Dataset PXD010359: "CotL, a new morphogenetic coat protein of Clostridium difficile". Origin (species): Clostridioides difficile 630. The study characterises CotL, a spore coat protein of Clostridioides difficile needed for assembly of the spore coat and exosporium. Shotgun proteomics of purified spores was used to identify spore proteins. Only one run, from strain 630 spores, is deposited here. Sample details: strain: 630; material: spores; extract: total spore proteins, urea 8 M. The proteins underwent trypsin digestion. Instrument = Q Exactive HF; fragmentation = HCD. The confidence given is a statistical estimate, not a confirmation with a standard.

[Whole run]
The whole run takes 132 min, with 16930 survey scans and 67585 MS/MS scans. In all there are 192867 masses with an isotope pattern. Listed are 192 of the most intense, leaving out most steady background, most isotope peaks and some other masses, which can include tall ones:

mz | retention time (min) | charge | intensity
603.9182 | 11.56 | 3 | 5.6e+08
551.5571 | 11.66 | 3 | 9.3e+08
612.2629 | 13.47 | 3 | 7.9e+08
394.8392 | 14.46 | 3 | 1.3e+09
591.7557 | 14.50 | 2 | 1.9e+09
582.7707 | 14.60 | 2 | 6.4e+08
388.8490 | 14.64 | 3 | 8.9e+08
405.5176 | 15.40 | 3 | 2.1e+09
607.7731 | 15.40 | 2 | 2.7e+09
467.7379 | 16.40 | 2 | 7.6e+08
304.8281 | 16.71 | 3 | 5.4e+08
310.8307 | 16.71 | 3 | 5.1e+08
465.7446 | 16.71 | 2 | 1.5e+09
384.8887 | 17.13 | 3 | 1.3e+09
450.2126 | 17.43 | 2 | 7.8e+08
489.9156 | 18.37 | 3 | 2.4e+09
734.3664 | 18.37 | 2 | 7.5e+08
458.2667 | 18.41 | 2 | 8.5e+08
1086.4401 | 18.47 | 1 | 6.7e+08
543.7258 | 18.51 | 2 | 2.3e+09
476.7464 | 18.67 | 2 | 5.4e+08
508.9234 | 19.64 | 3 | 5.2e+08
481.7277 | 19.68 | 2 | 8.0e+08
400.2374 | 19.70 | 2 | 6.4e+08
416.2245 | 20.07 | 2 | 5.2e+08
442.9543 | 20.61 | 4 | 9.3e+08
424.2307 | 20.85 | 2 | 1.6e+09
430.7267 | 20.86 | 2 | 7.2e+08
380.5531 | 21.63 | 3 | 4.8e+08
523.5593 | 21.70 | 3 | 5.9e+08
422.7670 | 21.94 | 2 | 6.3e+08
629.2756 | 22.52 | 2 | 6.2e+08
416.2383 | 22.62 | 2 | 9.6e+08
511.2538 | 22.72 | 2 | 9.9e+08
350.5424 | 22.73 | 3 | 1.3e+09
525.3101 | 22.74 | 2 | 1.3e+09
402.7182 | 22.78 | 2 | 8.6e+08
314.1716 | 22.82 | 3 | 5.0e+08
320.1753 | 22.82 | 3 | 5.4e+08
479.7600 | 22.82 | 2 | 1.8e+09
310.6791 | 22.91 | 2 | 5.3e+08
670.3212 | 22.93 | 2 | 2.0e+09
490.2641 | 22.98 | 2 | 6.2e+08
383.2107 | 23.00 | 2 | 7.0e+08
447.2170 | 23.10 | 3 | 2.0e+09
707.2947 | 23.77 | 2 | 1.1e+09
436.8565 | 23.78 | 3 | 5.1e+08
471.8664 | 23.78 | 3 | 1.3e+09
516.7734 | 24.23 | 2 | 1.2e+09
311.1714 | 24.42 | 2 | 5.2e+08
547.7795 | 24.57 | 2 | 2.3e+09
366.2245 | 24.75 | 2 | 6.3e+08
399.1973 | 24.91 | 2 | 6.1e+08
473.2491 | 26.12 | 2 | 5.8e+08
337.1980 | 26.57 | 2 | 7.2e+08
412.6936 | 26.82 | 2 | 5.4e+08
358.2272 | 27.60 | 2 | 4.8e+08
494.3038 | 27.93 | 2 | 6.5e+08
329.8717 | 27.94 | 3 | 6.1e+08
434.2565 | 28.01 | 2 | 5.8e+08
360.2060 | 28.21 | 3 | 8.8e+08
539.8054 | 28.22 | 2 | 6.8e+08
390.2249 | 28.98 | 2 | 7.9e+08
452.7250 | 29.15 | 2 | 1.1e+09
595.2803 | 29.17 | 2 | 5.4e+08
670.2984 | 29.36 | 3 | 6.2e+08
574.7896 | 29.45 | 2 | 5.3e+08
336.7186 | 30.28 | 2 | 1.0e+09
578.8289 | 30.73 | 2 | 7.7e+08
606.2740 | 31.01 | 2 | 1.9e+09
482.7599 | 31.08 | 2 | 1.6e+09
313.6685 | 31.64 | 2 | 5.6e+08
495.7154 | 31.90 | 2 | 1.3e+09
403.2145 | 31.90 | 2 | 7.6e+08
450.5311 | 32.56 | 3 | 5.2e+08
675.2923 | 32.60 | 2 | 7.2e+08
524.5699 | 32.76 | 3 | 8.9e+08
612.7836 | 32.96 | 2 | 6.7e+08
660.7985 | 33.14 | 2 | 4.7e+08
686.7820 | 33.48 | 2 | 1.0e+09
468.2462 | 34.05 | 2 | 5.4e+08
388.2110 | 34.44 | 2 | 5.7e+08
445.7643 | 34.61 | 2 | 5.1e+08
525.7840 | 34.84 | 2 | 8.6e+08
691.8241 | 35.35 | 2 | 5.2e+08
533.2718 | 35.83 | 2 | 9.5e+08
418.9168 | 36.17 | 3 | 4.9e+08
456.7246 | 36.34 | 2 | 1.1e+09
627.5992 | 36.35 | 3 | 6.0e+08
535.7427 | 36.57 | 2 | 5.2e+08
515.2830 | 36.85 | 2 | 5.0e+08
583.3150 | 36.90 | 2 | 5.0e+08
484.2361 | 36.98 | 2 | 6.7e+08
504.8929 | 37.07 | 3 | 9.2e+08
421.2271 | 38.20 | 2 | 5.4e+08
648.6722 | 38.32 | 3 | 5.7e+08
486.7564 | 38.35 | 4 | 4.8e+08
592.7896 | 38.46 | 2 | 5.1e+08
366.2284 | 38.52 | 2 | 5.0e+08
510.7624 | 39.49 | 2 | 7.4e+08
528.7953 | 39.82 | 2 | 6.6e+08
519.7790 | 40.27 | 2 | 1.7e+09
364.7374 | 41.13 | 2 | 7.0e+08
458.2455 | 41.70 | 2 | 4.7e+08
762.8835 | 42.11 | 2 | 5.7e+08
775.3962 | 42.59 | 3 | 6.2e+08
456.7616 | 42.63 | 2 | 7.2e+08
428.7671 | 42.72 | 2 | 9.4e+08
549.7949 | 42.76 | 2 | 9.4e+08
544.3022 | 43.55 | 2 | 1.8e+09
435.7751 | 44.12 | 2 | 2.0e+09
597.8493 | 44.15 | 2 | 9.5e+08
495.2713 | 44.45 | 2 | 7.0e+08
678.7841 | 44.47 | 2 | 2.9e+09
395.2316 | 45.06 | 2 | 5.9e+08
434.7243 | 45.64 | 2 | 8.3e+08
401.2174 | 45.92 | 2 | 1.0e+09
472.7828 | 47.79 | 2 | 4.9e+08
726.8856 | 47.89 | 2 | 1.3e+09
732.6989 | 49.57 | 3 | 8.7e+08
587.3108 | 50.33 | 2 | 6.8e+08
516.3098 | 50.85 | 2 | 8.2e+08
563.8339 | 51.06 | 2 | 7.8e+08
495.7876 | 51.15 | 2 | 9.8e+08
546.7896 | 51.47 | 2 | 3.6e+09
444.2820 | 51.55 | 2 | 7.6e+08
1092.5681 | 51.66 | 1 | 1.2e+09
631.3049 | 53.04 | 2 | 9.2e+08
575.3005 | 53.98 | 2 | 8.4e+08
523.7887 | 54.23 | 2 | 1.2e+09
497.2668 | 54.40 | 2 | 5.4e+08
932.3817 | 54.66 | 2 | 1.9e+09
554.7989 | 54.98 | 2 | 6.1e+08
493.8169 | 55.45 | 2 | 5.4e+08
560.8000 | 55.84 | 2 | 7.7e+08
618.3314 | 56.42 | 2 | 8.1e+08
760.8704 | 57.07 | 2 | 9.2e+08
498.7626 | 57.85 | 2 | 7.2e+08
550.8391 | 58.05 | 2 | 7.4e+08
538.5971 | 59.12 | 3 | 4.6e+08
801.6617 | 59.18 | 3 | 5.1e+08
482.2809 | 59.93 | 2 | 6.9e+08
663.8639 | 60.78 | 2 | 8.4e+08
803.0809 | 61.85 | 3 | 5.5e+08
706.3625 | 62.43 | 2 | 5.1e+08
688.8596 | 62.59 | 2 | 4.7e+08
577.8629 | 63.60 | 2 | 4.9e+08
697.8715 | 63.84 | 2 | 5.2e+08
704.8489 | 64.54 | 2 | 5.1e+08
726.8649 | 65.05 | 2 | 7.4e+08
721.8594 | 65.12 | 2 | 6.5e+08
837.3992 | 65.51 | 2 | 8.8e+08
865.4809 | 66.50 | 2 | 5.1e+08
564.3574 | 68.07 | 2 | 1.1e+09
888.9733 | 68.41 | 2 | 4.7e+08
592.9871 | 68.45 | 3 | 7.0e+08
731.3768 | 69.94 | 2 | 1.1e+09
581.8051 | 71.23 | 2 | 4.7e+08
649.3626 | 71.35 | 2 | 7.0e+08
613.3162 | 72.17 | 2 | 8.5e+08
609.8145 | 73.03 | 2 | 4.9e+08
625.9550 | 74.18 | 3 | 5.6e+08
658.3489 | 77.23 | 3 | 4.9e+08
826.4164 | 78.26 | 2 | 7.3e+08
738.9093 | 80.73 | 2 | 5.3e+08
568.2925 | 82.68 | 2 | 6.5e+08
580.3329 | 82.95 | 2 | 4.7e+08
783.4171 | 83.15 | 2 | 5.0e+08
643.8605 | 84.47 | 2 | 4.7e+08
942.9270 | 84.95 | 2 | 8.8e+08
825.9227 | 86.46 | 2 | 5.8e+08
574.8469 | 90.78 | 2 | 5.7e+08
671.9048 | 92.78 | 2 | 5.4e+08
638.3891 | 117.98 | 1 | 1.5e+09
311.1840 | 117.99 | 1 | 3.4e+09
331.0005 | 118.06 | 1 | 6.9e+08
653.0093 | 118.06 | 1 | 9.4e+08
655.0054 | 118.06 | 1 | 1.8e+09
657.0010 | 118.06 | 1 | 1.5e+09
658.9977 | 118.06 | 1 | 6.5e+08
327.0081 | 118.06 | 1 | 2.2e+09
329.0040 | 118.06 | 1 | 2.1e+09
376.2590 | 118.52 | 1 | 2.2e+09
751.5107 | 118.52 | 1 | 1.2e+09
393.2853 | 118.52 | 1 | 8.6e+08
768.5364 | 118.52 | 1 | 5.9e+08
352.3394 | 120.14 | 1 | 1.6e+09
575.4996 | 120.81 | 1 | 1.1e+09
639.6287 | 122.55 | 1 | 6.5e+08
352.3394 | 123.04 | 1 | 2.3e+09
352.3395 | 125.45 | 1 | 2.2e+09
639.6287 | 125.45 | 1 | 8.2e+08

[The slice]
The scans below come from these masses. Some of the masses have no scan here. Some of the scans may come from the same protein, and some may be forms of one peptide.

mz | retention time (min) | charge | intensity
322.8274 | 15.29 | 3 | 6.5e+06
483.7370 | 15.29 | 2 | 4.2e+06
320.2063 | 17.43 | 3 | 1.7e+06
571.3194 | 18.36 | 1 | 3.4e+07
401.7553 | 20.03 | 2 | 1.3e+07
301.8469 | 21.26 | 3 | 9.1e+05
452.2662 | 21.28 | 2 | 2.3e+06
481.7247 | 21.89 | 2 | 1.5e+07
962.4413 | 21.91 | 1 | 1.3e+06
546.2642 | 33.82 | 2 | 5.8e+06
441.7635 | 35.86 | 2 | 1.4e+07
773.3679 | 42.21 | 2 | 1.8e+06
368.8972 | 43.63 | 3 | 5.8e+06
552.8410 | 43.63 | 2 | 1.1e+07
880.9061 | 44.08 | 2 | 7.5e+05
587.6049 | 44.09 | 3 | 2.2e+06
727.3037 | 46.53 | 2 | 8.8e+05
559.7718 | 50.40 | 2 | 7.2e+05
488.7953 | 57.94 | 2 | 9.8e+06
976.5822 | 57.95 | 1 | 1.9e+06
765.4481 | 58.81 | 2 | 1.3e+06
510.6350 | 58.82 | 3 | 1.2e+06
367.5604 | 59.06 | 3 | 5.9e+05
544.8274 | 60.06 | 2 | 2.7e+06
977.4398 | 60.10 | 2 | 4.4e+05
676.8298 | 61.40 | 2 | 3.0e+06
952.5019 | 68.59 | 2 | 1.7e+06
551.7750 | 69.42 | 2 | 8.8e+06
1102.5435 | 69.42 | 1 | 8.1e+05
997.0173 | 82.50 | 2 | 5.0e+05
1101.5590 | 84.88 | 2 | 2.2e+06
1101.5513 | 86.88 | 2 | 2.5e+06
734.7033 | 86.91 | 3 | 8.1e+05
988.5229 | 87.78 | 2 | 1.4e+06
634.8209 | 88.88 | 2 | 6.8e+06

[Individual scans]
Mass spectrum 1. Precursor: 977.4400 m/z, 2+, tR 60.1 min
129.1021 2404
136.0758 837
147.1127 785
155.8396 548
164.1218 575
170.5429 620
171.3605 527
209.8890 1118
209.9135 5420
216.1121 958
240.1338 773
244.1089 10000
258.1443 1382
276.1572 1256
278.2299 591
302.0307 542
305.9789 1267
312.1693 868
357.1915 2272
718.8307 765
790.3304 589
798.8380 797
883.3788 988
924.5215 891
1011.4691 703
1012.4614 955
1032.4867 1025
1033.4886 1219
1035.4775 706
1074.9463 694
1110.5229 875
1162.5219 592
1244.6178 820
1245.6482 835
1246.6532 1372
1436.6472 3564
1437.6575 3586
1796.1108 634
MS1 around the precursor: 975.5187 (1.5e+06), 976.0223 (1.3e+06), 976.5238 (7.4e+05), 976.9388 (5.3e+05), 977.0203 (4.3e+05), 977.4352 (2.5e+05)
Fragment matches: 147.11 y1 +K; 276.16 y2 +E; 883.38 y7; 1011.47 y8 +K; 1110.52 y9 +V; 1436.65 y12 +PND; 718.83 y12(2+); 798.84 y13(2+) +C(cam); 244.11 b2 +GW; 357.19 b3 +I; 129.10 y1-H2O; 258.14 y2-H2O; 790.33 y13-NH3(2+); 216.11 a2; 1437.66 y12 M+1
Sequence: GWIC(cam)PNDVKFDETDEK with an M+1 precursor
Reliability: firm
Protein: Phosphoesterase (CD630_03460, Q18D81)

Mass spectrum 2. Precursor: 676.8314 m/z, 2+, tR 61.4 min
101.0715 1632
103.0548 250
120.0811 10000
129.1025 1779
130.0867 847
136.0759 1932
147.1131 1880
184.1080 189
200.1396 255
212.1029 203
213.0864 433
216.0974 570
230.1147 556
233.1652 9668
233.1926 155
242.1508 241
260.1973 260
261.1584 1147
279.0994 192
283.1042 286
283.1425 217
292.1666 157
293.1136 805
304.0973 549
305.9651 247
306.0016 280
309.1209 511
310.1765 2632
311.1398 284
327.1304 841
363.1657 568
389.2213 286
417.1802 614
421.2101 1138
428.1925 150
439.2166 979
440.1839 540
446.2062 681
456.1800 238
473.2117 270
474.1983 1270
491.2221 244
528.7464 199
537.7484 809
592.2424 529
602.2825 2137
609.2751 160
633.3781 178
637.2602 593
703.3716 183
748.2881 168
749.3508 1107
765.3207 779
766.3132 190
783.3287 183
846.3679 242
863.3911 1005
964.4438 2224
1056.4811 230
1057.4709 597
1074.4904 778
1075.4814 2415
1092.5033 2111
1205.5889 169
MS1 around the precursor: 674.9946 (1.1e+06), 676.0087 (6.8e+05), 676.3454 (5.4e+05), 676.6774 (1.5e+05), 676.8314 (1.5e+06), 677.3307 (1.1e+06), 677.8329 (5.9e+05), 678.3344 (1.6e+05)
Fragment matches: 147.11 y1 +K; 310.18 y2 +Y; 439.22 y3 +E; 602.28 y4 +Y; 749.35 y5 +F; 863.39 y6 +N; 964.44 y7 +T; 1092.50 y8 +Q; 1205.59 y9 +I; 261.16 b2 +FI; 389.22 b3 +Q; 129.10 y1-H2O; 130.09 y1-NH3; 292.17 y2-H2O; 421.21 y3-H2O; 846.37 y6-NH3; 1074.49 y8-H2O; 1075.48 y8-NH3; 537.75 y8-H2O(2+); 233.17 a2; 212.10 int QT-H2O; 216.10 int TN; 230.11 int QT; 242.15 int IQ; 283.14 int FY-CO; 293.11 int YE; 311.14 int FY; 363.17 int TNF; 440.18 int FYE; 456.18 int YEY; 491.22 int QTNF; 101.07 immonium Q; 120.08 immonium F; 136.08 immonium Y
Sequence: FIQTNFYEYK
Reliability: firm
Protein: Phosphoesterase (CD630_03460, Q18D81)

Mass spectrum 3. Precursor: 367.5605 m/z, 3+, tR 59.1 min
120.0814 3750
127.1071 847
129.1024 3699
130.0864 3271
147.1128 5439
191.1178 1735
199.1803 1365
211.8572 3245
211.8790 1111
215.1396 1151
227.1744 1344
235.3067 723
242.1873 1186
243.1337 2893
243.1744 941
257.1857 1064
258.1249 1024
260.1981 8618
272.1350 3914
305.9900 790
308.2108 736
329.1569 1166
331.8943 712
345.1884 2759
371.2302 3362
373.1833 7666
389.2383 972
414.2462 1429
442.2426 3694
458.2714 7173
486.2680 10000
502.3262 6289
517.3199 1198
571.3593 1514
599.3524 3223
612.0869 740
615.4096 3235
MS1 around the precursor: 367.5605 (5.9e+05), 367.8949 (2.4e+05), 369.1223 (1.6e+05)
Fragment matches: nothing assigned
Sequence: no reliable match

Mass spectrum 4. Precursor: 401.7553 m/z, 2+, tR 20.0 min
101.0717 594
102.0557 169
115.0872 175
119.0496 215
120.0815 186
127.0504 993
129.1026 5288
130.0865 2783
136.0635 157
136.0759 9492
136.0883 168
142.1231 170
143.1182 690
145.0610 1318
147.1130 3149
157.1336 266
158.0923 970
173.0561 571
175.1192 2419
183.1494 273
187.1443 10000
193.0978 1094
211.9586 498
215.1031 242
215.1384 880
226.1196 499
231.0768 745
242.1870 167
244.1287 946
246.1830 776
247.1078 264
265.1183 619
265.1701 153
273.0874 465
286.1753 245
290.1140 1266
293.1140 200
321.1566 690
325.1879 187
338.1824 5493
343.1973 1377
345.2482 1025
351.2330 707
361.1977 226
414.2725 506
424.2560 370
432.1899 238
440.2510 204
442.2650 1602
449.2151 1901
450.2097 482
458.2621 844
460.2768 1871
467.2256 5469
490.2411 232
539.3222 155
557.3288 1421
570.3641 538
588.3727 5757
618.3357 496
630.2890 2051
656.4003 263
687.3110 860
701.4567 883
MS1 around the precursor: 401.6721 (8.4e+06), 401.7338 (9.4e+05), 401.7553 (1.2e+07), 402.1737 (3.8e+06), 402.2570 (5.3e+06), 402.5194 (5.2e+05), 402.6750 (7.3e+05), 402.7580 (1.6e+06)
Fragment matches: 147.11 y1 +K; 246.18 y2 +V; 345.25 y3 +V; 460.28 y4 +D; 588.37 y5 +K; 701.46 y6 +L; 351.23 y6(2+); 215.14 b2 +TL; 458.26 b4 +KD; 557.33 b5 +V; 656.40 b6 +V; 129.10 y1-H2O; 130.09 y1-NH3; 442.27 y4-H2O; 570.36 y5-H2O; 286.18 y5-NH3(2+); 440.25 b4-H2O; 539.32 b5-H2O; 187.14 a2; 343.20 int KDV
Sequence: TLKDVVK
Reliability: firm
Protein: Aspartate--ammonia ligase (asnA, Q183C9)

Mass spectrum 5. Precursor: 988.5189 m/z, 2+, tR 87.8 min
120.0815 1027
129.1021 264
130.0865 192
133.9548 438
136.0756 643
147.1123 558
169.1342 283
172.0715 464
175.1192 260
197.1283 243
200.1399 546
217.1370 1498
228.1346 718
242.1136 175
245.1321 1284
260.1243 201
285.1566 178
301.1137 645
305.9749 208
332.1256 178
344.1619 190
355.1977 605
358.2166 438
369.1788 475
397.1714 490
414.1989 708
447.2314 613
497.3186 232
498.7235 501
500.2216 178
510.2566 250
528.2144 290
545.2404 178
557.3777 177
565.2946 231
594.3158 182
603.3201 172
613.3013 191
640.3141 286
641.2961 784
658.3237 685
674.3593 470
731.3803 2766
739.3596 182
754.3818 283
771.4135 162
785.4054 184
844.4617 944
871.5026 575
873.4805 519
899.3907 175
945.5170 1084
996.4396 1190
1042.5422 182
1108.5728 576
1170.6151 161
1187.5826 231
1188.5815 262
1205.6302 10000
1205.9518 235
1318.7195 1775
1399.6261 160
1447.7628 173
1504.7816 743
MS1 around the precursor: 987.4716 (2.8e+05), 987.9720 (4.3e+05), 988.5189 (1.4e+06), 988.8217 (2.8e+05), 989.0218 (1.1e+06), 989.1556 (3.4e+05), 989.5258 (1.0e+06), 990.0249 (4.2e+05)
Fragment matches: 175.12 y1 +R; 447.23 y4 +GQS; 674.36 y7 +GGI; 731.38 y8 +G; 844.46 y9 +I; 945.52 y10 +T; 1108.57 y11 +Y; 1205.63 y12 +P; 603.32 y12(2+); 1318.72 y13 +L; 1447.76 y14 +E; 1504.78 y15 +G; 245.13 b2 +ML; 358.22 b3 +L; 658.32 b6 +NGE; 771.41 b7 +L; 594.32 y12-H2O(2+); 640.31 b6-H2O; 641.30 b6-NH3; 754.38 b7-NH3; 217.14 a2; 172.07 int NG; 200.14 int LN-CO; 228.13 int LN; 285.16 int LNG; 301.11 int NGE; 414.20 int LNGE; 136.08 immonium Y
Sequence: MLLNGELPYTIGGGIGQSR
Reliability: firm
Protein: Aspartate--ammonia ligase (asnA, Q183C9)

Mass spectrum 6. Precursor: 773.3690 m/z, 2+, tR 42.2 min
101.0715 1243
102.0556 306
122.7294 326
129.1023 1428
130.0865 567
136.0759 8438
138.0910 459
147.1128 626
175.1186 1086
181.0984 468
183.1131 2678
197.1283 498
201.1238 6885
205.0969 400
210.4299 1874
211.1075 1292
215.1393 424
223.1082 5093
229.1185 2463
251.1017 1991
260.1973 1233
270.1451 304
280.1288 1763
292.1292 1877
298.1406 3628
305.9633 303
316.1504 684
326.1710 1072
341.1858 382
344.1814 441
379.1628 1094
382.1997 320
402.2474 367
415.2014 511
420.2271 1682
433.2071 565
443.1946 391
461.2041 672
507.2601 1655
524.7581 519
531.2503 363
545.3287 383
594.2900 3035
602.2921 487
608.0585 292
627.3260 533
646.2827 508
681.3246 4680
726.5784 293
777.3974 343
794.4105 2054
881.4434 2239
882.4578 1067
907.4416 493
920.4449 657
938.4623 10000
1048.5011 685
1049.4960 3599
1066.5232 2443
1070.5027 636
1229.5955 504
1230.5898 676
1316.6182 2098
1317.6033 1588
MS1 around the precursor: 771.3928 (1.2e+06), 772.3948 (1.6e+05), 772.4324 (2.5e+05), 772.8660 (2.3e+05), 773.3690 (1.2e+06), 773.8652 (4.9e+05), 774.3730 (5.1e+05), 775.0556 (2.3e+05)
Fragment matches: 147.11 y1 +K; 260.20 y2 +I; 420.23 y3 +C(cam); 507.26 y4 +S; 594.29 y5 +S; 681.32 y6 +S; 794.41 y7 +L; 881.44 y8 +S; 938.46 y9 +G; 1066.52 y10 +Q; 1229.60 y11 +Y; 1316.62 y12 +S; 229.12 b2 +EV; 316.15 b3 +S; 129.10 y1-H2O; 130.09 y1-NH3; 920.44 y9-H2O; 1048.50 y10-H2O; 1049.50 y10-NH3; 524.76 y10-H2O(2+); 211.11 b2-H2O; 298.14 b3-H2O; 461.20 b4-H2O; 646.28 b6-H2O; 102.06 a1; 201.12 a2; 223.11 int SY-CO; 251.10 int SY; 292.13 int YQ; 379.16 int SYQ; 101.07 immonium Q; 136.08 immonium Y; 1230.59 y11 M+1
Sequence: EVSYQGSLSSSC(cam)IK with an M+1 precursor
Reliability: firm
Protein: Coenzyme A disulfide reductase (CD630_25400, Q182M6)

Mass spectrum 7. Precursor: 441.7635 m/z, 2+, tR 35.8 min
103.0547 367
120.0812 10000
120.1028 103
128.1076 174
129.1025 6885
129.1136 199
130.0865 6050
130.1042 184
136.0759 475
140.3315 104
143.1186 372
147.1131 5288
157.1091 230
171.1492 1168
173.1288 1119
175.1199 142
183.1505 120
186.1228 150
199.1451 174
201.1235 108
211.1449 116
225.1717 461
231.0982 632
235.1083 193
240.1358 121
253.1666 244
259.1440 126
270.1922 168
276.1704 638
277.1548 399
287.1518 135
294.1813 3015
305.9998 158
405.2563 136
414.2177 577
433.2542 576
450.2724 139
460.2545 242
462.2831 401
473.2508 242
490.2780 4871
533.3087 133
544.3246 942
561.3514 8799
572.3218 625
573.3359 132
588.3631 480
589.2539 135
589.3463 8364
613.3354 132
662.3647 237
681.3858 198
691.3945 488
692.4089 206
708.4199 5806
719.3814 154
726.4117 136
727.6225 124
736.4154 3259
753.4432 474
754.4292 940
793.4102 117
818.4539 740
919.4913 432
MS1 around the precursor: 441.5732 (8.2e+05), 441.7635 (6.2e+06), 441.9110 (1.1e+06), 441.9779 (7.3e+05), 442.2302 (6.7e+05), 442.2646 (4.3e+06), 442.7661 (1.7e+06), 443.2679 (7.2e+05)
Fragment matches: 147.11 y1 +K; 294.18 y2 +F; 450.27 y4 +GV; 613.34 y5 +Y; 270.19 b2 +RL; 433.25 b3 +Y; 490.28 b4 +G; 589.35 b5 +V; 736.42 b6 +F; 129.10 y1-H2O; 130.09 y1-NH3; 276.17 y2-H2O; 277.15 y2-NH3; 253.17 b2-NH3; 473.25 b4-NH3; 572.32 b5-NH3; 719.38 b6-NH3; 129.11 a1; 462.28 a4; 561.35 a5; 708.42 a6; 120.08 immonium F; 136.08 immonium Y; 130.10 y1-H2O M+1
Sequence: RLYGVFK
Reliability: firm
Protein: Aspartate--ammonia ligase (asnA, Q183C9)

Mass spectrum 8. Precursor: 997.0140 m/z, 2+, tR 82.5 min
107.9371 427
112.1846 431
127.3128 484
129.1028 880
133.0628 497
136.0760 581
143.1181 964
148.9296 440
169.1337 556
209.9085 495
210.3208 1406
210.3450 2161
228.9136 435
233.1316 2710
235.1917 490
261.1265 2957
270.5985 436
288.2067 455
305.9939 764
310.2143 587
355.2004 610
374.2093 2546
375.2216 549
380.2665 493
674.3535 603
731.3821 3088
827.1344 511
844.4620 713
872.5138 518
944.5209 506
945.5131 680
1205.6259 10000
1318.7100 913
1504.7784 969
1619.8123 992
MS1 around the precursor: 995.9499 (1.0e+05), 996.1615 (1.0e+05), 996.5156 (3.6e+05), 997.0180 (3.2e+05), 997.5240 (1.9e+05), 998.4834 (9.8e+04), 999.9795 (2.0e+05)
Fragment matches: 674.35 y7; 731.38 y8 +G; 844.46 y9 +I; 945.51 y10 +T; 1205.63 y12 +PY; 1318.71 y13 +L; 1504.78 y15 +GE; 261.13 b2 +M(ox)L; 374.21 b3 +L; 310.21 b3-CH4SO; 233.13 a2; 136.08 immonium Y
Sequence: M(ox)LLNGELPYTIGGGIGQSR with an M+1 precursor
Reliability: fair
Close rivals: M(ox)LLN(deam)GELPYTIGGGIGQSR (speculative)
Protein: Aspartate--ammonia ligase (asnA, Q183C9)

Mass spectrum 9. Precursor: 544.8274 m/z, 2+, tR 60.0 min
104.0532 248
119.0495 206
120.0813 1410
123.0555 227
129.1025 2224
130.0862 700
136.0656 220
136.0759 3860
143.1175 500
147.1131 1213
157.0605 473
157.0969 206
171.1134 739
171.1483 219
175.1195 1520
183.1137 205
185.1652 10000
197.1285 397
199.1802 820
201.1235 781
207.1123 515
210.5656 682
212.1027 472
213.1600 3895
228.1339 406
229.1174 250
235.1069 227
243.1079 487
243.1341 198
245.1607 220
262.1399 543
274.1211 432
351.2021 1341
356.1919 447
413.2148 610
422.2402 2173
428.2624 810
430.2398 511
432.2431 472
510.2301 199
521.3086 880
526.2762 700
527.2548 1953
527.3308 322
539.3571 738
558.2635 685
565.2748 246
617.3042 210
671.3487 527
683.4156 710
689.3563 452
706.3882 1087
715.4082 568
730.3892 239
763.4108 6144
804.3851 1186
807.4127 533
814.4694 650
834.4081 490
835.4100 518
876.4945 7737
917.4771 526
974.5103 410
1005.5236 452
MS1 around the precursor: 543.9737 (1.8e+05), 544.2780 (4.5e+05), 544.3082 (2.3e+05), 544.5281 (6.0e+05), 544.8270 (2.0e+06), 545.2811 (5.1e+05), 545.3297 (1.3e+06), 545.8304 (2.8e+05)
Fragment matches: 147.11 y1 +K; 351.20 y3 +GF; 422.24 y4 +A; 521.31 y5 +V; 706.39 y7 +GQ; 763.41 y8 +G; 876.49 y9 +L; 213.16 b2 +VI; 129.10 y1-H2O; 130.09 y1-NH3; 689.36 y7-NH3; 430.24 y9-NH3(2+); 185.17 a2; 143.12 int LG-CO; 171.11 int LG; 228.13 int QV; 243.11 int GGQ; 356.19 int LGGQ; 120.08 immonium F
Sequence: VILGGQVAGFK
Reliability: firm
Protein: Coenzyme A disulfide reductase (CD630_25400, Q182M6)

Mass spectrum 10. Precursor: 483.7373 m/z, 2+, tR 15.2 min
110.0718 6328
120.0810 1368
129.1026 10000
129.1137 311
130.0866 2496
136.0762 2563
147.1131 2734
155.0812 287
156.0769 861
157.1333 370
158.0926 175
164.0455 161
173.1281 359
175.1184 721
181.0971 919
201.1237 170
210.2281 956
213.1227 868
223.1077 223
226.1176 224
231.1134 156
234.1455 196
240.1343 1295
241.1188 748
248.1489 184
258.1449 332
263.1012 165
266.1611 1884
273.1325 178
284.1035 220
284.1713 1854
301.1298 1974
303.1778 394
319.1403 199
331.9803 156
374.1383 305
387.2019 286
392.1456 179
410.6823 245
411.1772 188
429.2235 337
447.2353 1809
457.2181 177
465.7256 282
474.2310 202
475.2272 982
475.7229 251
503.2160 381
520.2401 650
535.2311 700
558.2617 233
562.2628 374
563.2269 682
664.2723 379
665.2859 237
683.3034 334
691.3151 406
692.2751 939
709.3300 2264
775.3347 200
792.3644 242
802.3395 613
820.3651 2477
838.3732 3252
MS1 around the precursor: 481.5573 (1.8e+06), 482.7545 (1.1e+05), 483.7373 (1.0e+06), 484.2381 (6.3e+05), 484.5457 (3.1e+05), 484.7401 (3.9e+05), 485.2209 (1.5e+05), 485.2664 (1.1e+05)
Fragment matches: 147.11 y1 +K; 284.17 y2 +H; 447.24 y3 +Y; 562.26 y4 +D; 709.33 y5 +F; 838.37 y6 +E; 258.14 b2 +KE; 520.24 b4 +FD; 683.30 b5 +Y; 820.37 b6 +H; 410.68 b6(2+); 129.10 y1-H2O; 130.09 y1-NH3; 266.16 y2-H2O; 429.22 y3-H2O; 691.32 y5-H2O; 411.18 y6-NH3(2+); 240.13 b2-H2O; 241.12 b2-NH3; 387.20 b3-H2O; 503.22 b4-NH3; 792.36 a6; 475.23 p-NH3(2+); 263.10 int FD; 273.13 int YH-CO; 301.13 int YH; 392.15 int EFD; 563.23 int FDYH; 110.07 immonium H; 120.08 immonium F; 136.08 immonium Y
Sequence: KEFDYHK
Reliability: firm
Protein: Aspartate--ammonia ligase (asnA, Q183C9)

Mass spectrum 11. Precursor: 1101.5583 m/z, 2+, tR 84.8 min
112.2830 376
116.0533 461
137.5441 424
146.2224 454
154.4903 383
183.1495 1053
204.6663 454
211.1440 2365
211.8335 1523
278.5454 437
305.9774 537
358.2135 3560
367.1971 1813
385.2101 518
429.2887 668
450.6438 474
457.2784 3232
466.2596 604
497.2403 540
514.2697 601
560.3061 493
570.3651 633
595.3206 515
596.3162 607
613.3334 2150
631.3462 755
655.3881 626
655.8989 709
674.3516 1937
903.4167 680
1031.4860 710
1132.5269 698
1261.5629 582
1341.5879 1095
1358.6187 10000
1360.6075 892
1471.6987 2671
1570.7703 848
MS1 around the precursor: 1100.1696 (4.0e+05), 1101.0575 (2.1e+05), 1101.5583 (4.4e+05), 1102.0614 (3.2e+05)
Fragment matches: 560.31 y5; 674.35 y6 +N; 903.42 y8 +ND; 1031.49 y10 +GA; 1132.53 y11 +T; 1261.56 y12 +E; 1358.62 y13 +P; 1471.70 y14 +L; 1570.77 y15 +V; 631.35 b6; 1341.59 y13-NH3; 466.26 b5-H2O; 613.33 b6-H2O; 183.15 int PL-CO; 211.14 int PL; 358.21 int PLF; 385.21 int SSPL; 457.28 int PLFV; 570.37 int PLFVL
Sequence: VSSPLFVLPETGANDNLNGEK with an M+1 precursor
Reliability: good
Protein: Aspartate--ammonia ligase (asnA, Q183C9)

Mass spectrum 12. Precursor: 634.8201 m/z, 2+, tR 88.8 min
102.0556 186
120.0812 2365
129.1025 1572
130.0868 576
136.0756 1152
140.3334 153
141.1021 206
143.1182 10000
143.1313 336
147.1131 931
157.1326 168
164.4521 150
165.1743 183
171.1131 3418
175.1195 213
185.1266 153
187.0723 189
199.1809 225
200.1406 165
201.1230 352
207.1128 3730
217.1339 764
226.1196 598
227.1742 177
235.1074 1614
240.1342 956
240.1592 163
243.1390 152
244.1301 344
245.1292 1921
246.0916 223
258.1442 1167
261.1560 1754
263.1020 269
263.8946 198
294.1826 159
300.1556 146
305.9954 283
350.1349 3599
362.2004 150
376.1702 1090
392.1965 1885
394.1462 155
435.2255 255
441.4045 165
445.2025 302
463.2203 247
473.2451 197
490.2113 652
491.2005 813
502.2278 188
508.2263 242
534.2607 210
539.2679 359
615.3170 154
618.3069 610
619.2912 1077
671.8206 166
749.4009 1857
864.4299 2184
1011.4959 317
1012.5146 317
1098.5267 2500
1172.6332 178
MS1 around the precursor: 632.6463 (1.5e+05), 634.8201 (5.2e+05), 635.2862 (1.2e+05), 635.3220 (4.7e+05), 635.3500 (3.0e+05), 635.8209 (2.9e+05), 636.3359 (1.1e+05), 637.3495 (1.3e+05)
Fragment matches: 147.11 y1 +K; 261.16 y2 +N; 392.20 y3 +M; 539.27 y4 +F; 749.40 y6 +IP; 864.43 y7 +D; 1011.50 y8 +F; 1098.53 y9 +S; 171.11 b2 +AV; 258.14 b3 +S; 129.10 y1-H2O; 130.09 y1-NH3; 244.13 y2-NH3; 619.29 y5-NH3; 240.13 b3-H2O; 502.23 b5-H2O; 615.32 b6-H2O; 143.12 a2; 207.11 int SF-CO; 217.13 int PF-CO; 235.11 int SF; 245.13 int PF; 246.09 int MN; 263.10 int FD; 350.13 int SFD; 376.17 int PFM; 463.22 int SFDI; 490.21 int PFMN; 120.08 immonium F
Sequence: AVSFDIPFMNK
Reliability: firm
Protein: Aspartate--ammonia ligase (asnA, Q183C9)

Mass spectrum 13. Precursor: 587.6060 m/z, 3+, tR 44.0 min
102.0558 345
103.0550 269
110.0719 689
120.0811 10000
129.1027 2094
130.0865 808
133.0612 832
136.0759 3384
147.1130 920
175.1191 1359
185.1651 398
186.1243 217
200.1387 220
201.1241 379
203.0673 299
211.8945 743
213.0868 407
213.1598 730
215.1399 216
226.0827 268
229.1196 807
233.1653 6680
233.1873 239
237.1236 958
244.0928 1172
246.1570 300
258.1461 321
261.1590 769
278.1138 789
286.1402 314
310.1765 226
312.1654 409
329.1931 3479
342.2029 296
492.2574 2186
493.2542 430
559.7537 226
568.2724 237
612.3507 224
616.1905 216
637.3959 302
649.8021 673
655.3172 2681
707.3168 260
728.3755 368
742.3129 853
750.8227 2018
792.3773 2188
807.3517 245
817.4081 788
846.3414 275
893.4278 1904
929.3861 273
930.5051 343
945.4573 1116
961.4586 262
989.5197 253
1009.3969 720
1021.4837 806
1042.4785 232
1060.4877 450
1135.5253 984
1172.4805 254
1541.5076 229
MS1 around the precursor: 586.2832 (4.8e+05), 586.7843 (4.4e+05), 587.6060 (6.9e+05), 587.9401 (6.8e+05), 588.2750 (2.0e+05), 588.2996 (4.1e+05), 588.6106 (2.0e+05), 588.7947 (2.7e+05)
Fragment matches: 175.12 y1 +R; 329.19 y3 +PG; 492.26 y4 +Y; 655.32 y5 +Y; 792.38 y6 +H; 893.43 y7 +T; 1021.48 y8 +Q; 1135.53 y9 +N; 568.27 y9(2+); 649.80 y10(2+) +Y; 707.32 y11(2+) +D; 750.82 y12(2+) +S; 261.16 b2 +FI; 312.17 y3-NH3; 559.75 y9-NH3(2+); 742.31 y12-NH3(2+); 233.17 a2; 201.12 int IS; 203.07 int SD; 278.11 int YN; 110.07 immonium H; 120.08 immonium F; 136.08 immonium Y
Sequence: FISDYNQTHYYPGR
Reliability: firm
Protein: Coenzyme A disulfide reductase (CD630_25400, Q182M6)

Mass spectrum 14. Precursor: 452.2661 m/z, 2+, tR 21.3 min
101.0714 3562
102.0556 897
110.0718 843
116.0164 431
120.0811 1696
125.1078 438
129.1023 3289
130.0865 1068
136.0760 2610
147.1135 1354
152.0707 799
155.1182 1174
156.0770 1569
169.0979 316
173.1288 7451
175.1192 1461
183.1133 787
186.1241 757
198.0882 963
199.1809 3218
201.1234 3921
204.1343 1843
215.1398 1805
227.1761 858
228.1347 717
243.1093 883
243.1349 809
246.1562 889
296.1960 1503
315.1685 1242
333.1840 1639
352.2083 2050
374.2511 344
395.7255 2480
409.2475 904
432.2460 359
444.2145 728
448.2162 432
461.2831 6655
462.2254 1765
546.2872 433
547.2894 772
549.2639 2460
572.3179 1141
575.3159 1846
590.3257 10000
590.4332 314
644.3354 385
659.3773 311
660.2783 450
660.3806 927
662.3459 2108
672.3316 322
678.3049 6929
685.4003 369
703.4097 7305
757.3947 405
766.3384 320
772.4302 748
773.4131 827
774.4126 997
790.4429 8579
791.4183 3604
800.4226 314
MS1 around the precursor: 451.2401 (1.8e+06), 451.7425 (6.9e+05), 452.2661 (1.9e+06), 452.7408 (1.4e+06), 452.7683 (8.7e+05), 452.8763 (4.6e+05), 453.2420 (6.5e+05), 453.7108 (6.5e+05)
Fragment matches: 147.11 y1 +K; 374.25 y3 +AR; 461.28 y4 +S; 590.33 y5 +E; 703.41 y6 +L; 352.21 y6(2+); 790.44 y7 +S; 395.73 y7(2+); 201.12 b2 +LS; 129.10 y1-H2O; 130.09 y1-NH3; 572.32 y5-H2O; 685.40 y6-H2O; 772.43 y7-H2O; 773.41 y7-NH3; 183.11 b2-H2O; 296.20 b3-H2O; 173.13 a2; 215.14 int LE-CO; 243.13 int LE; 102.06 immonium E
Sequence: LSLESARK
Reliability: firm
Protein: Phosphoesterase (CD630_03460, Q18D81)

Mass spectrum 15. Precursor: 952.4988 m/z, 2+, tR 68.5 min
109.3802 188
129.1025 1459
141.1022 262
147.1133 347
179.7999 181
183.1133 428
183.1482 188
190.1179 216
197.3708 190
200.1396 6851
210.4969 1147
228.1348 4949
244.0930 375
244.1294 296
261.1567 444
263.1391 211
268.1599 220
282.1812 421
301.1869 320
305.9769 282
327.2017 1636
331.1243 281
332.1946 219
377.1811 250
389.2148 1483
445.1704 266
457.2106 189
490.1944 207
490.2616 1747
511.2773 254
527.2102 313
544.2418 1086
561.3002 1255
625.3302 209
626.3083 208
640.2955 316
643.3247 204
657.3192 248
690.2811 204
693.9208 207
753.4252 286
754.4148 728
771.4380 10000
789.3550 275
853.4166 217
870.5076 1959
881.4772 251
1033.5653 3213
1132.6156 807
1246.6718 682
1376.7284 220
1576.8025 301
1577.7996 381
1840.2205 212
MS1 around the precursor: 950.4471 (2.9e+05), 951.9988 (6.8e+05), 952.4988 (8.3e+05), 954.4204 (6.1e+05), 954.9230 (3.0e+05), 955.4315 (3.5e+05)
Fragment matches: 147.11 y1 +K; 261.16 y2 +N; 332.19 y3 +A; 389.21 y4 +G; 490.26 y5 +T; 561.30 y6 +A; 771.44 y8 +PL; 870.51 y9 +V; 1033.57 y10 +Y; 1246.67 y12 +NV; 1576.80 y15 +SNE; 228.13 b2 +NI; 327.20 b3 +V; 657.32 b6 +SNE; 129.10 y1-H2O; 244.13 y2-NH3; 753.43 y8-H2O; 754.41 y8-NH3; 640.30 b6-NH3; 853.42 b8-NH3; 200.14 a2; 244.09 int NE; 263.14 int VY; 282.18 int PLA; 331.12 int SNE; 377.18 int NVY; 445.17 int SNEN; 1577.80 y15 M+1
Sequence: NIVSNENVYVPLATGANK with an M+1 precursor
Reliability: firm
Protein: Coenzyme A disulfide reductase (CD630_25400, Q182M6)

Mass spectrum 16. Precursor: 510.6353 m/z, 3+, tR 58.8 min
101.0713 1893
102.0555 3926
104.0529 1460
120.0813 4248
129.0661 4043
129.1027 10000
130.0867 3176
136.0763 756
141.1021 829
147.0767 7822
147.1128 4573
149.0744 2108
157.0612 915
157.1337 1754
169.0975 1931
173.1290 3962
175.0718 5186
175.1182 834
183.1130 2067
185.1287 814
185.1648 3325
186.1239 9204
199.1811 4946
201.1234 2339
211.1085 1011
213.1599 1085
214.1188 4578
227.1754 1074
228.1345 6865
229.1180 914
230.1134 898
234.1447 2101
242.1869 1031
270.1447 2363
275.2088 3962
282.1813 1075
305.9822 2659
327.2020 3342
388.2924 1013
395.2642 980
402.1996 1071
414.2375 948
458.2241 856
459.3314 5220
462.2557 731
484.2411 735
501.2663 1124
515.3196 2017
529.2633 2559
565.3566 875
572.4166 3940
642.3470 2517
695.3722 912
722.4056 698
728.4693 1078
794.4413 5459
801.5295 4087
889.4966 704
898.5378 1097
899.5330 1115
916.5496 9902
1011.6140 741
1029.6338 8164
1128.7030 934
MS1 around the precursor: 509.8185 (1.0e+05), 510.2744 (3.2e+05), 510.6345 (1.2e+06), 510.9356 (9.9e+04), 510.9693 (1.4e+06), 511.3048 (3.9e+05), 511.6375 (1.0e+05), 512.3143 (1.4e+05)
Fragment matches: 147.11 y1 +K; 275.21 y2 +K; 388.29 y3 +I; 459.33 y4 +A; 572.42 y5 +I; 801.53 y7 +TQ; 916.55 y8 +D; 1029.63 y9 +I; 515.32 y9(2+); 1128.70 y10 +V; 175.07 b2 +SS; 402.20 b4 +LN; 501.27 b5 +V; 129.10 y1-H2O; 130.09 y1-NH3; 898.54 y8-H2O; 899.53 y8-NH3; 1011.61 y9-H2O; 157.06 b2-H2O; 270.14 b3-H2O; 484.24 b5-NH3; 147.08 a2; 327.20 int LNV; 414.24 int SLNV; 458.22 int IDTQ; 101.07 immonium Q
Sequence: SSLNVIDTQIAIKK
Reliability: firm
Protein: Aspartate--ammonia ligase (asnA, Q183C9)

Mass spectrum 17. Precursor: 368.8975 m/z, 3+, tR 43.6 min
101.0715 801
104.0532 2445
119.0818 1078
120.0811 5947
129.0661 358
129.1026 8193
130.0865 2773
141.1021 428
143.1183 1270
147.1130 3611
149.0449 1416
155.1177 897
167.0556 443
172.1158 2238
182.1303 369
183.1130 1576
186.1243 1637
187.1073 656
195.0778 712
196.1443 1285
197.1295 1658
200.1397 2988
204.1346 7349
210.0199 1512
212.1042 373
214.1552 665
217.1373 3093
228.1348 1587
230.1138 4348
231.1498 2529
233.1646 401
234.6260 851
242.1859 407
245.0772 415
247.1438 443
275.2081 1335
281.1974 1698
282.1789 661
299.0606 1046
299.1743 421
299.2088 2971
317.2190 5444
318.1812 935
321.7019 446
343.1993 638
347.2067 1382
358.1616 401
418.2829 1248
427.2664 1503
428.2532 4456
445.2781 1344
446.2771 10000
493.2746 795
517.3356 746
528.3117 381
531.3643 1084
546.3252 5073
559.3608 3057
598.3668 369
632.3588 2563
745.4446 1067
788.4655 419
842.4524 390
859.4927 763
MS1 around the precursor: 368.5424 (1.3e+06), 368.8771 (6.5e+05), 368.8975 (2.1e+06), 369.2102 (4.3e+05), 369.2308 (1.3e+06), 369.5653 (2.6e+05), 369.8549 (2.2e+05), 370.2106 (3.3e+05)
Fragment matches: 147.11 y1 +K; 204.13 y2 +G; 317.22 y3 +I; 445.28 y4 +Q; 546.33 y5 +T; 200.14 b2 +KA; 299.21 b3 +V; 446.28 b4 +F; 559.36 b5 +I; 788.47 b7 +TQ; 129.10 y1-H2O; 130.09 y1-NH3; 186.12 y2-H2O; 187.11 y2-NH3; 427.27 y4-H2O; 428.25 y4-NH3; 528.31 y5-H2O; 182.13 b2-H2O; 183.11 b2-NH3; 281.20 b3-H2O; 282.18 b3-NH3; 141.10 b3-H2O(2+); 321.70 b6-H2O(2+); 418.28 a4; 531.36 a5; 212.10 int TQ-H2O; 230.11 int TQ; 247.14 int VF; 299.17 int QIG; 318.18 int AVF; 343.20 int ITQ; 101.07 immonium Q; 120.08 immonium F
Sequence: KAVFITQIGK
Reliability: firm
Protein: Aspartate--ammonia ligase (asnA, Q183C9)
Further peaks fit a co-eluting peptide: MLNIDEIKK [z=3] - 275.21 y2; 517.34 y4; 632.36 y5; 745.44 y6; 859.49 y7

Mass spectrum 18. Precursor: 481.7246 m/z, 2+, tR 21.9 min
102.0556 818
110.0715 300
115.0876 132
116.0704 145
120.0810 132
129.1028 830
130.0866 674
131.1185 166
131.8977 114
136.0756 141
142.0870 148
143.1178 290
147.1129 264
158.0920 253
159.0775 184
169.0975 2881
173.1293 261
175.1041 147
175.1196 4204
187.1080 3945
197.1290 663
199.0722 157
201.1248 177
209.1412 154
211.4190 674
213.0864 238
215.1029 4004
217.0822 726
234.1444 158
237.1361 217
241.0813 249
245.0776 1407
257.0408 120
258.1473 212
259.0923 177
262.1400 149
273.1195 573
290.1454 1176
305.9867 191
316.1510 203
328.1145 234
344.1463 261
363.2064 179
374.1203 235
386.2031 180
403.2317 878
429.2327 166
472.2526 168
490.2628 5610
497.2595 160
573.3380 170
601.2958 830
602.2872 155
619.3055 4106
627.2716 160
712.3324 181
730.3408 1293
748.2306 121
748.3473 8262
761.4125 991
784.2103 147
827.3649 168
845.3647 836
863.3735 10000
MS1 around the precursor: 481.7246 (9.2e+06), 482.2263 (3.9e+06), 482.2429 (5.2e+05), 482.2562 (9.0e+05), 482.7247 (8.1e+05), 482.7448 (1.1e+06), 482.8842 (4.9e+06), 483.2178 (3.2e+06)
Fragment matches: 175.12 y1 +R; 290.15 y2 +D; 403.23 y3 +L; 490.26 y4 +S; 619.31 y5 +E; 748.35 y6 +E; 863.37 y7 +D; 215.10 b2 +VD; 344.15 b3 +E; 158.09 y1-NH3; 273.12 y2-NH3; 386.20 y3-NH3; 472.25 y4-H2O; 601.30 y5-H2O; 730.34 y6-H2O; 845.36 y7-H2O; 187.11 a2; 316.15 a3; 173.13 int SL-CO; 199.07 int ES-H2O; 201.12 int SL; 217.08 int ES; 241.08 int EE-H2O; 245.08 int DE; 259.09 int EE; 374.12 int DEE; 102.06 immonium E
Sequence: VDEESLDR
Reliability: firm
Protein: Aspartate--ammonia ligase (asnA, Q183C9)

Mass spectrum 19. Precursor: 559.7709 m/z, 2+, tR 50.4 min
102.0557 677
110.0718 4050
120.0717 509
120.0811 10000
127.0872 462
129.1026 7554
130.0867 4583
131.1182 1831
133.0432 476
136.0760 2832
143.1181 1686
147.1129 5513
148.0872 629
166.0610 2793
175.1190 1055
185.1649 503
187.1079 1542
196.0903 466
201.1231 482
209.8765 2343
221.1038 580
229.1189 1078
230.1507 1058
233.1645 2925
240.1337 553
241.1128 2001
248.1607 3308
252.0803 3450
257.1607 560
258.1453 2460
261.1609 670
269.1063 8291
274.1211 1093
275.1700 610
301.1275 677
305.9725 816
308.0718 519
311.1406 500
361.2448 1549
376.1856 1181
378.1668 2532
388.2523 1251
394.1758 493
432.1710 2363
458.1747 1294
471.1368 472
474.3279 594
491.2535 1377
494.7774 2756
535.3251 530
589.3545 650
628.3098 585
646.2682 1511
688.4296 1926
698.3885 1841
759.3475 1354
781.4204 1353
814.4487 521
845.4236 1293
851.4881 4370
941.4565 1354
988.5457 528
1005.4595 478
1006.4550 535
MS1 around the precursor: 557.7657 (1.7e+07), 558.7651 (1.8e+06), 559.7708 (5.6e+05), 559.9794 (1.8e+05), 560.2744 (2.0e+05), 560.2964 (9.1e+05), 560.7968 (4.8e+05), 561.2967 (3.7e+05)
Fragment matches: 147.11 y1 +K; 275.17 y2 +Q; 388.25 y3 +L; 535.33 y4 +F; 698.39 y5 +Y; 845.42 y6 +M(ox); 1005.46 y7 +C(cam); 274.12 b2 +IC(cam); 129.10 y1-H2O; 130.09 y1-NH3; 257.16 y2-H2O; 258.15 y2-NH3; 781.42 y6-CH4SO; 941.46 y7-CH4SO; 458.17 int M(ox)YF; 471.14 int C(cam)M(ox)Y; 120.08 immonium F; 133.04 immonium C(cam); 136.08 immonium Y; 1006.46 y7 M+1
Sequence: IC(cam)M(ox)YFLQK
Reliability: firm
Protein: Aspartate--ammonia ligase (asnA, Q183C9)

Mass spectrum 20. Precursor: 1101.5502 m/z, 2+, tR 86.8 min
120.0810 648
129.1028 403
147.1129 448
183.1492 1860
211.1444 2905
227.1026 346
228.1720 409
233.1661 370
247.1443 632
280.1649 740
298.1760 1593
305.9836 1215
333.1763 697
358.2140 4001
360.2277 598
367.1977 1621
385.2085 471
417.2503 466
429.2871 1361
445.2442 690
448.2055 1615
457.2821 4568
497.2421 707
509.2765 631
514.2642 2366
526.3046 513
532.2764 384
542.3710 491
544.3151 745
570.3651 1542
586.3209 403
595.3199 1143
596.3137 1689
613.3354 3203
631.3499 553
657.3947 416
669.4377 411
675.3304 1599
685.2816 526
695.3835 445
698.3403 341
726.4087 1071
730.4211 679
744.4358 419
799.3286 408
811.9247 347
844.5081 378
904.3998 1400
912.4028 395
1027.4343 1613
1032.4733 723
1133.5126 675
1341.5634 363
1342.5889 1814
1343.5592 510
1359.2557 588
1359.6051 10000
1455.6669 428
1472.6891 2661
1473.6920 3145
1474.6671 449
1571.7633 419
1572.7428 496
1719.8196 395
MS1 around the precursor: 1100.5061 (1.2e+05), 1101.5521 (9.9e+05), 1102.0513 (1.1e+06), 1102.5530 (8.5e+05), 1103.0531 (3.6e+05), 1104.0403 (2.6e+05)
Fragment matches: 147.11 y1 +K; 333.18 y3 +GE; 448.21 y4 +N(deam); 675.33 y6 +NL; 904.40 y8 +ND; 1032.47 y10 +GA; 1133.51 y11 +T; 1359.61 y13 +PE; 1472.69 y14 +L; 1571.76 y15 +V; 631.35 b6; 730.42 b7 +V; 129.10 y1-H2O; 1342.59 y13-NH3; 1455.67 y14-NH3; 613.34 b6-H2O; 280.16 int SPL-H2O; 298.18 int SPL; 358.21 int PLF; 360.23 int LFV; 385.21 int SSPL; 445.24 int SPLF; 457.28 int PLFV; 570.37 int PLFVL; 120.08 immonium F; 1473.69 y14 M+1
Sequence: VSSPLFVLPETGANDNLN(deam)GEK
Reliability: firm
Protein: Aspartate--ammonia ligase (asnA, Q183C9)

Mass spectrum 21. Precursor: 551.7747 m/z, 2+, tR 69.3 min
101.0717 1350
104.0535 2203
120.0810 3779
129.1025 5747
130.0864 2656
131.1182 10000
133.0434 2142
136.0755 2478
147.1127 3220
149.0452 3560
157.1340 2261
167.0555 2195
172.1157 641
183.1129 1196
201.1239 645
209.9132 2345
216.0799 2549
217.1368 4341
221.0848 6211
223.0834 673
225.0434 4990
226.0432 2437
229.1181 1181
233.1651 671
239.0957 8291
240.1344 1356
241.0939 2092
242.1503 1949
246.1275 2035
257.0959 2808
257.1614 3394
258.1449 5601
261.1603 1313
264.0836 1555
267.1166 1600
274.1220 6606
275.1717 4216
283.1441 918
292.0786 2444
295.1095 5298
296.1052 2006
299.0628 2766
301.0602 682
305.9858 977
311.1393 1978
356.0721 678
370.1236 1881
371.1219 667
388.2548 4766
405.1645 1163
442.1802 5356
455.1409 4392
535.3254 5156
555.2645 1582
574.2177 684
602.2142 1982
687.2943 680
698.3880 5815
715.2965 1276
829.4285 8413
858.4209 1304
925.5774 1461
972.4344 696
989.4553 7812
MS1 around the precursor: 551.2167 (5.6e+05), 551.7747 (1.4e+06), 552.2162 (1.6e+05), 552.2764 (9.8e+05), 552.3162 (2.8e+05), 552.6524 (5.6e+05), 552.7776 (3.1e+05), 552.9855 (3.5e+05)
Compared with scan 19, the neutral mass is about 15.99 Da lighter. The peaks in common include that scan's b2, y1, y2, y3, y4 and y5. Moved by the same mass: that scan's y6 to 829.43, y7 to 989.46.
Fragment matches: 147.11 y1 +K; 275.17 y2 +Q; 388.25 y3 +L; 535.33 y4 +F; 698.39 y5 +Y; 829.43 y6 +M; 989.46 y7 +C(cam); 274.12 b2 +IC(cam); 405.16 b3 +M; 715.30 b5 +YF; 129.10 y1-H2O; 130.09 y1-NH3; 257.16 y2-H2O; 258.14 y2-NH3; 972.43 y7-NH3; 246.13 a2; 442.18 int MYF; 455.14 int C(cam)MY; 555.26 int MYFL; 602.21 int C(cam)MYF; 101.07 immonium Q; 104.05 immonium M; 120.08 immonium F; 133.04 immonium C(cam); 136.08 immonium Y
Sequence: IC(cam)MYFLQK
Reliability: firm
Protein: Aspartate--ammonia ligase (asnA, Q183C9)

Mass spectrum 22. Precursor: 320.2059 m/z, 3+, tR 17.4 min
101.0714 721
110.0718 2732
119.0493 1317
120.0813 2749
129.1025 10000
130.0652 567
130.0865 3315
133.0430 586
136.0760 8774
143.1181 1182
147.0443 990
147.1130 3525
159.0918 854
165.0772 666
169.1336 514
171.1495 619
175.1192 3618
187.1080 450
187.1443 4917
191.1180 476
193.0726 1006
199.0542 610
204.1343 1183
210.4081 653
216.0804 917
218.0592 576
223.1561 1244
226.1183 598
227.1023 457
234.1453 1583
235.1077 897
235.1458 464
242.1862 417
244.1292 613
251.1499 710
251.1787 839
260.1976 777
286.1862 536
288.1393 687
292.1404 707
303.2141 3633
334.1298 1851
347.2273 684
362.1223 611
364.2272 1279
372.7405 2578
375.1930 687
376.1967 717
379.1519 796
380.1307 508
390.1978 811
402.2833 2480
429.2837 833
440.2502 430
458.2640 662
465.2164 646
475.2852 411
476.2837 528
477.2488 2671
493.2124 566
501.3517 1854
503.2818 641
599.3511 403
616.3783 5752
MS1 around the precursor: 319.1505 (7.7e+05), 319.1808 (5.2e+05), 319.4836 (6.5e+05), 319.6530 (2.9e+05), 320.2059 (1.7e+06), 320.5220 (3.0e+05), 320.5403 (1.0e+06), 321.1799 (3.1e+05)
Against scan 4, the neutral mass is about 156.10 Da heavier. Recurring here: scan 4's b4. Shifted by that mass, divided by the ion's charge: that scan's y1 to 303.21 (y2 here), y2 to 402.28 (y3 here), y3 to 501.35 (y4 here), y4 to 616.38 (y5 here), y6(2+) to 429.28 (y7(2+) here).
Fragment matches: 175.12 y1 +R; 303.21 y2 +K; 402.28 y3 +V; 501.35 y4 +V; 251.18 y4(2+); 616.38 y5 +D; 372.74 y6(2+) +K; 429.28 y7(2+) +L; 458.26 b4; 286.19 y2-NH3; 599.35 y5-NH3; 364.23 y6-NH3(2+); 440.25 b4-H2O; 187.14 a2
Sequence: TLKDVVKR
Reliability: firm
Protein: Aspartate--ammonia ligase (asnA, Q183C9)

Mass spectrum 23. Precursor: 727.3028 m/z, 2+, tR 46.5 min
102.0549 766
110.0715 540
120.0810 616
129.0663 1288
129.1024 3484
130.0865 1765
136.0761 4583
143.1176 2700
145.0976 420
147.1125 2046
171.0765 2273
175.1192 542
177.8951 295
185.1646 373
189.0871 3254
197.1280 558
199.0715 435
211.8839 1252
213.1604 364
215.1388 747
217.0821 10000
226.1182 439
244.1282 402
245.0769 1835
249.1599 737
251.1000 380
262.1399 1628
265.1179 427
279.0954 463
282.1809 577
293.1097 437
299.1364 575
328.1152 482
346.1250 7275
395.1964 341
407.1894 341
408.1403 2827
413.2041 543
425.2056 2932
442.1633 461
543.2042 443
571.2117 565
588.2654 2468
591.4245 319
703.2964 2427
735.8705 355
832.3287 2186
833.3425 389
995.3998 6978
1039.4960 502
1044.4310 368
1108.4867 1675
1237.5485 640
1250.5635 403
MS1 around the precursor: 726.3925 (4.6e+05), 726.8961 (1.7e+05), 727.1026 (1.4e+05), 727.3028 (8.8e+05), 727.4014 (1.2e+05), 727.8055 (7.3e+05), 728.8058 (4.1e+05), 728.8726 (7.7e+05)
Fragment matches: 147.11 y1 +K; 262.14 y2 +D; 425.21 y3 +Y; 588.27 y4 +Y; 703.30 y5 +D; 832.33 y6 +E; 995.40 y7 +Y; 1108.49 y8 +I; 1237.55 y9 +E; 217.08 b2 +TD; 346.13 b3 +E; 129.10 y1-H2O; 130.09 y1-NH3; 244.13 y2-H2O; 407.19 y3-H2O; 199.07 b2-H2O; 328.12 b3-H2O; 189.09 a2; 245.08 int DE; 279.10 int DY; 408.14 int YED; 442.16 int DYY; 102.05 immonium E; 136.08 immonium Y
Sequence: TDEIYEDYYDK
Reliability: firm
Protein: Coenzyme A disulfide reductase (CD630_25400, Q182M6)

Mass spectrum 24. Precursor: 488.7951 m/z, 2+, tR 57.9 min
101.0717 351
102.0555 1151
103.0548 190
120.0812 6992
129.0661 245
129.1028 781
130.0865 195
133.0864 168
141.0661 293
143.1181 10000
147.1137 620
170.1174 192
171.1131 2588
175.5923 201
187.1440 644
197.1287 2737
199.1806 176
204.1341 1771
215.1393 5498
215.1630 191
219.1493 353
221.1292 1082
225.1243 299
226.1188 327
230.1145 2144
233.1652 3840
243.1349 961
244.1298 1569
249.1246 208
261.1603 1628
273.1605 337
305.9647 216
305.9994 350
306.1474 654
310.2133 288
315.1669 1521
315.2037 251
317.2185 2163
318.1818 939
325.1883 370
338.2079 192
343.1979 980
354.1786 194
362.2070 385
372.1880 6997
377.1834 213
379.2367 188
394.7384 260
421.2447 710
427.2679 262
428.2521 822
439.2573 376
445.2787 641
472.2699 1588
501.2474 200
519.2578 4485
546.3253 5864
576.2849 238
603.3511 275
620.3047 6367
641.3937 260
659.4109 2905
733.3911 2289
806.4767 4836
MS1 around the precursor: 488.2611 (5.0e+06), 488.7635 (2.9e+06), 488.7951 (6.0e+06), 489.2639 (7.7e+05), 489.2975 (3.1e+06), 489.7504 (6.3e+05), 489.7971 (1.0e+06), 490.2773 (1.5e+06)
Against scan 17, this peptide measures about 128.10 Da lighter. Shared peaks include scan 17's y1, y2, y3, y4 and y5. Moved by the same mass: scan 17's b3 to 171.11 (b2 here), b4 to 318.18 (b3 here).
Fragment matches: 147.11 y1 +K; 204.13 y2 +G; 317.22 y3 +I; 445.28 y4 +Q; 546.33 y5 +T; 659.41 y6 +I; 806.48 y7 +F; 171.11 b2 +AV; 318.18 b3 +F; 129.10 y1-H2O; 130.09 y1-NH3; 427.27 y4-H2O; 428.25 y4-NH3; 641.39 y6-H2O; 394.74 y7-H2O(2+); 143.12 a2; 187.14 int IT-CO; 197.13 int IT-H2O; 215.14 int IT; 230.11 int TQ; 233.17 int FI-CO; 261.16 int FI; 325.19 int ITQ-H2O; 343.20 int ITQ; 362.21 int FIT; 101.07 immonium Q; 120.08 immonium F
Sequence: AVFITQIGK
Reliability: firm
Protein: Aspartate--ammonia ligase (asnA, Q183C9)

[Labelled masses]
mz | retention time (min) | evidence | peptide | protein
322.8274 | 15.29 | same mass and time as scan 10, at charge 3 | KEFDYHK | asnA
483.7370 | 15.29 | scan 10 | KEFDYHK | asnA
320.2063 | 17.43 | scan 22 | TLKDVVKR | asnA
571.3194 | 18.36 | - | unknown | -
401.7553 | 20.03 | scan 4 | TLKDVVK | asnA
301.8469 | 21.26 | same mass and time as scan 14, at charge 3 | LSLESARK | Phosphoesterase (Q18D81)
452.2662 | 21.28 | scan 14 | LSLESARK | Phosphoesterase (Q18D81)
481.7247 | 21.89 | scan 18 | VDEESLDR | asnA
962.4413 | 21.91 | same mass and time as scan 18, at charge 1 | VDEESLDR | asnA
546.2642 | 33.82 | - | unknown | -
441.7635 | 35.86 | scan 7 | RLYGVFK | asnA
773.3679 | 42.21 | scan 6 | EVSYQGSLSSSC(cam)IK with an M+1 precursor | Coenzyme A disulfide reductase (Q182M6)
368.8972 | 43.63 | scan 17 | KAVFITQIGK | asnA
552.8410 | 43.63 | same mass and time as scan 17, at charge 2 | KAVFITQIGK | asnA
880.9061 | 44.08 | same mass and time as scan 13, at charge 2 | FISDYNQTHYYPGR | Coenzyme A disulfide reductase (Q182M6)
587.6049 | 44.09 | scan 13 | FISDYNQTHYYPGR | Coenzyme A disulfide reductase (Q182M6)
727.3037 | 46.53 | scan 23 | TDEIYEDYYDK | Coenzyme A disulfide reductase (Q182M6)
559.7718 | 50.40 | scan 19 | IC(cam)M(ox)YFLQK | asnA
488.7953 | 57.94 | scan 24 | AVFITQIGK | asnA
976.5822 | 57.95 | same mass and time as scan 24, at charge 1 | AVFITQIGK | asnA
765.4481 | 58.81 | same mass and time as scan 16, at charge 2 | SSLNVIDTQIAIKK | asnA
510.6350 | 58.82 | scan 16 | SSLNVIDTQIAIKK | asnA
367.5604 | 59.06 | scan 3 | unknown | -
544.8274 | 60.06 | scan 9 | VILGGQVAGFK | Coenzyme A disulfide reductase (Q182M6)
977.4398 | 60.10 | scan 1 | GWIC(cam)PNDVKFDETDEK with an M+1 precursor | Phosphoesterase (Q18D81)
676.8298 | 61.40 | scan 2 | FIQTNFYEYK | Phosphoesterase (Q18D81)
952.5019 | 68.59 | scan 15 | NIVSNENVYVPLATGANK with an M+1 precursor | Coenzyme A disulfide reductase (Q182M6)
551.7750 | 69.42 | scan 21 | IC(cam)MYFLQK | asnA
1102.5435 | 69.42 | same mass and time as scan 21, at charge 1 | IC(cam)MYFLQK | asnA
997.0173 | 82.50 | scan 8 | M(ox)LLNGELPYTIGGGIGQSR with an M+1 precursor (uncertain) | asnA
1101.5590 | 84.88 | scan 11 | VSSPLFVLPETGANDNLNGEK with an M+1 precursor | asnA
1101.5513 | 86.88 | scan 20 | VSSPLFVLPETGANDNLN(deam)GEK | asnA
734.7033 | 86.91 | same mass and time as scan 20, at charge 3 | VSSPLFVLPETGANDNLN(deam)GEK | asnA
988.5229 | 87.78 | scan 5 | MLLNGELPYTIGGGIGQSR | asnA
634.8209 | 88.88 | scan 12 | AVSFDIPFMNK | asnA

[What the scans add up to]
- Scans 1, 2 and 14: 3 peptides of Phosphoesterase (CD630_03460, Q18D81). These scans cover residues 102-111, 120-135 and 146-153 of its 230 residues.
- Scans 4, 5, 7, 8, 10, 11, 12, 16, 17, 18, 19, 20, 21, 22 and 24: 12 peptides of Aspartate--ammonia ligase (asnA, Q183C9). These scans cover residues 11-24, 42-73, 139-152, 202-211, 255-262 and 273-306 of its 333 residues.
- Scans 6, 9, 13, 15 and 23: 5 peptides of Coenzyme A disulfide reductase (CD630_25400, Q182M6). These scans cover residues 96-106, 288-305, 318-331, 358-371 and 386-396 of its 444 residues.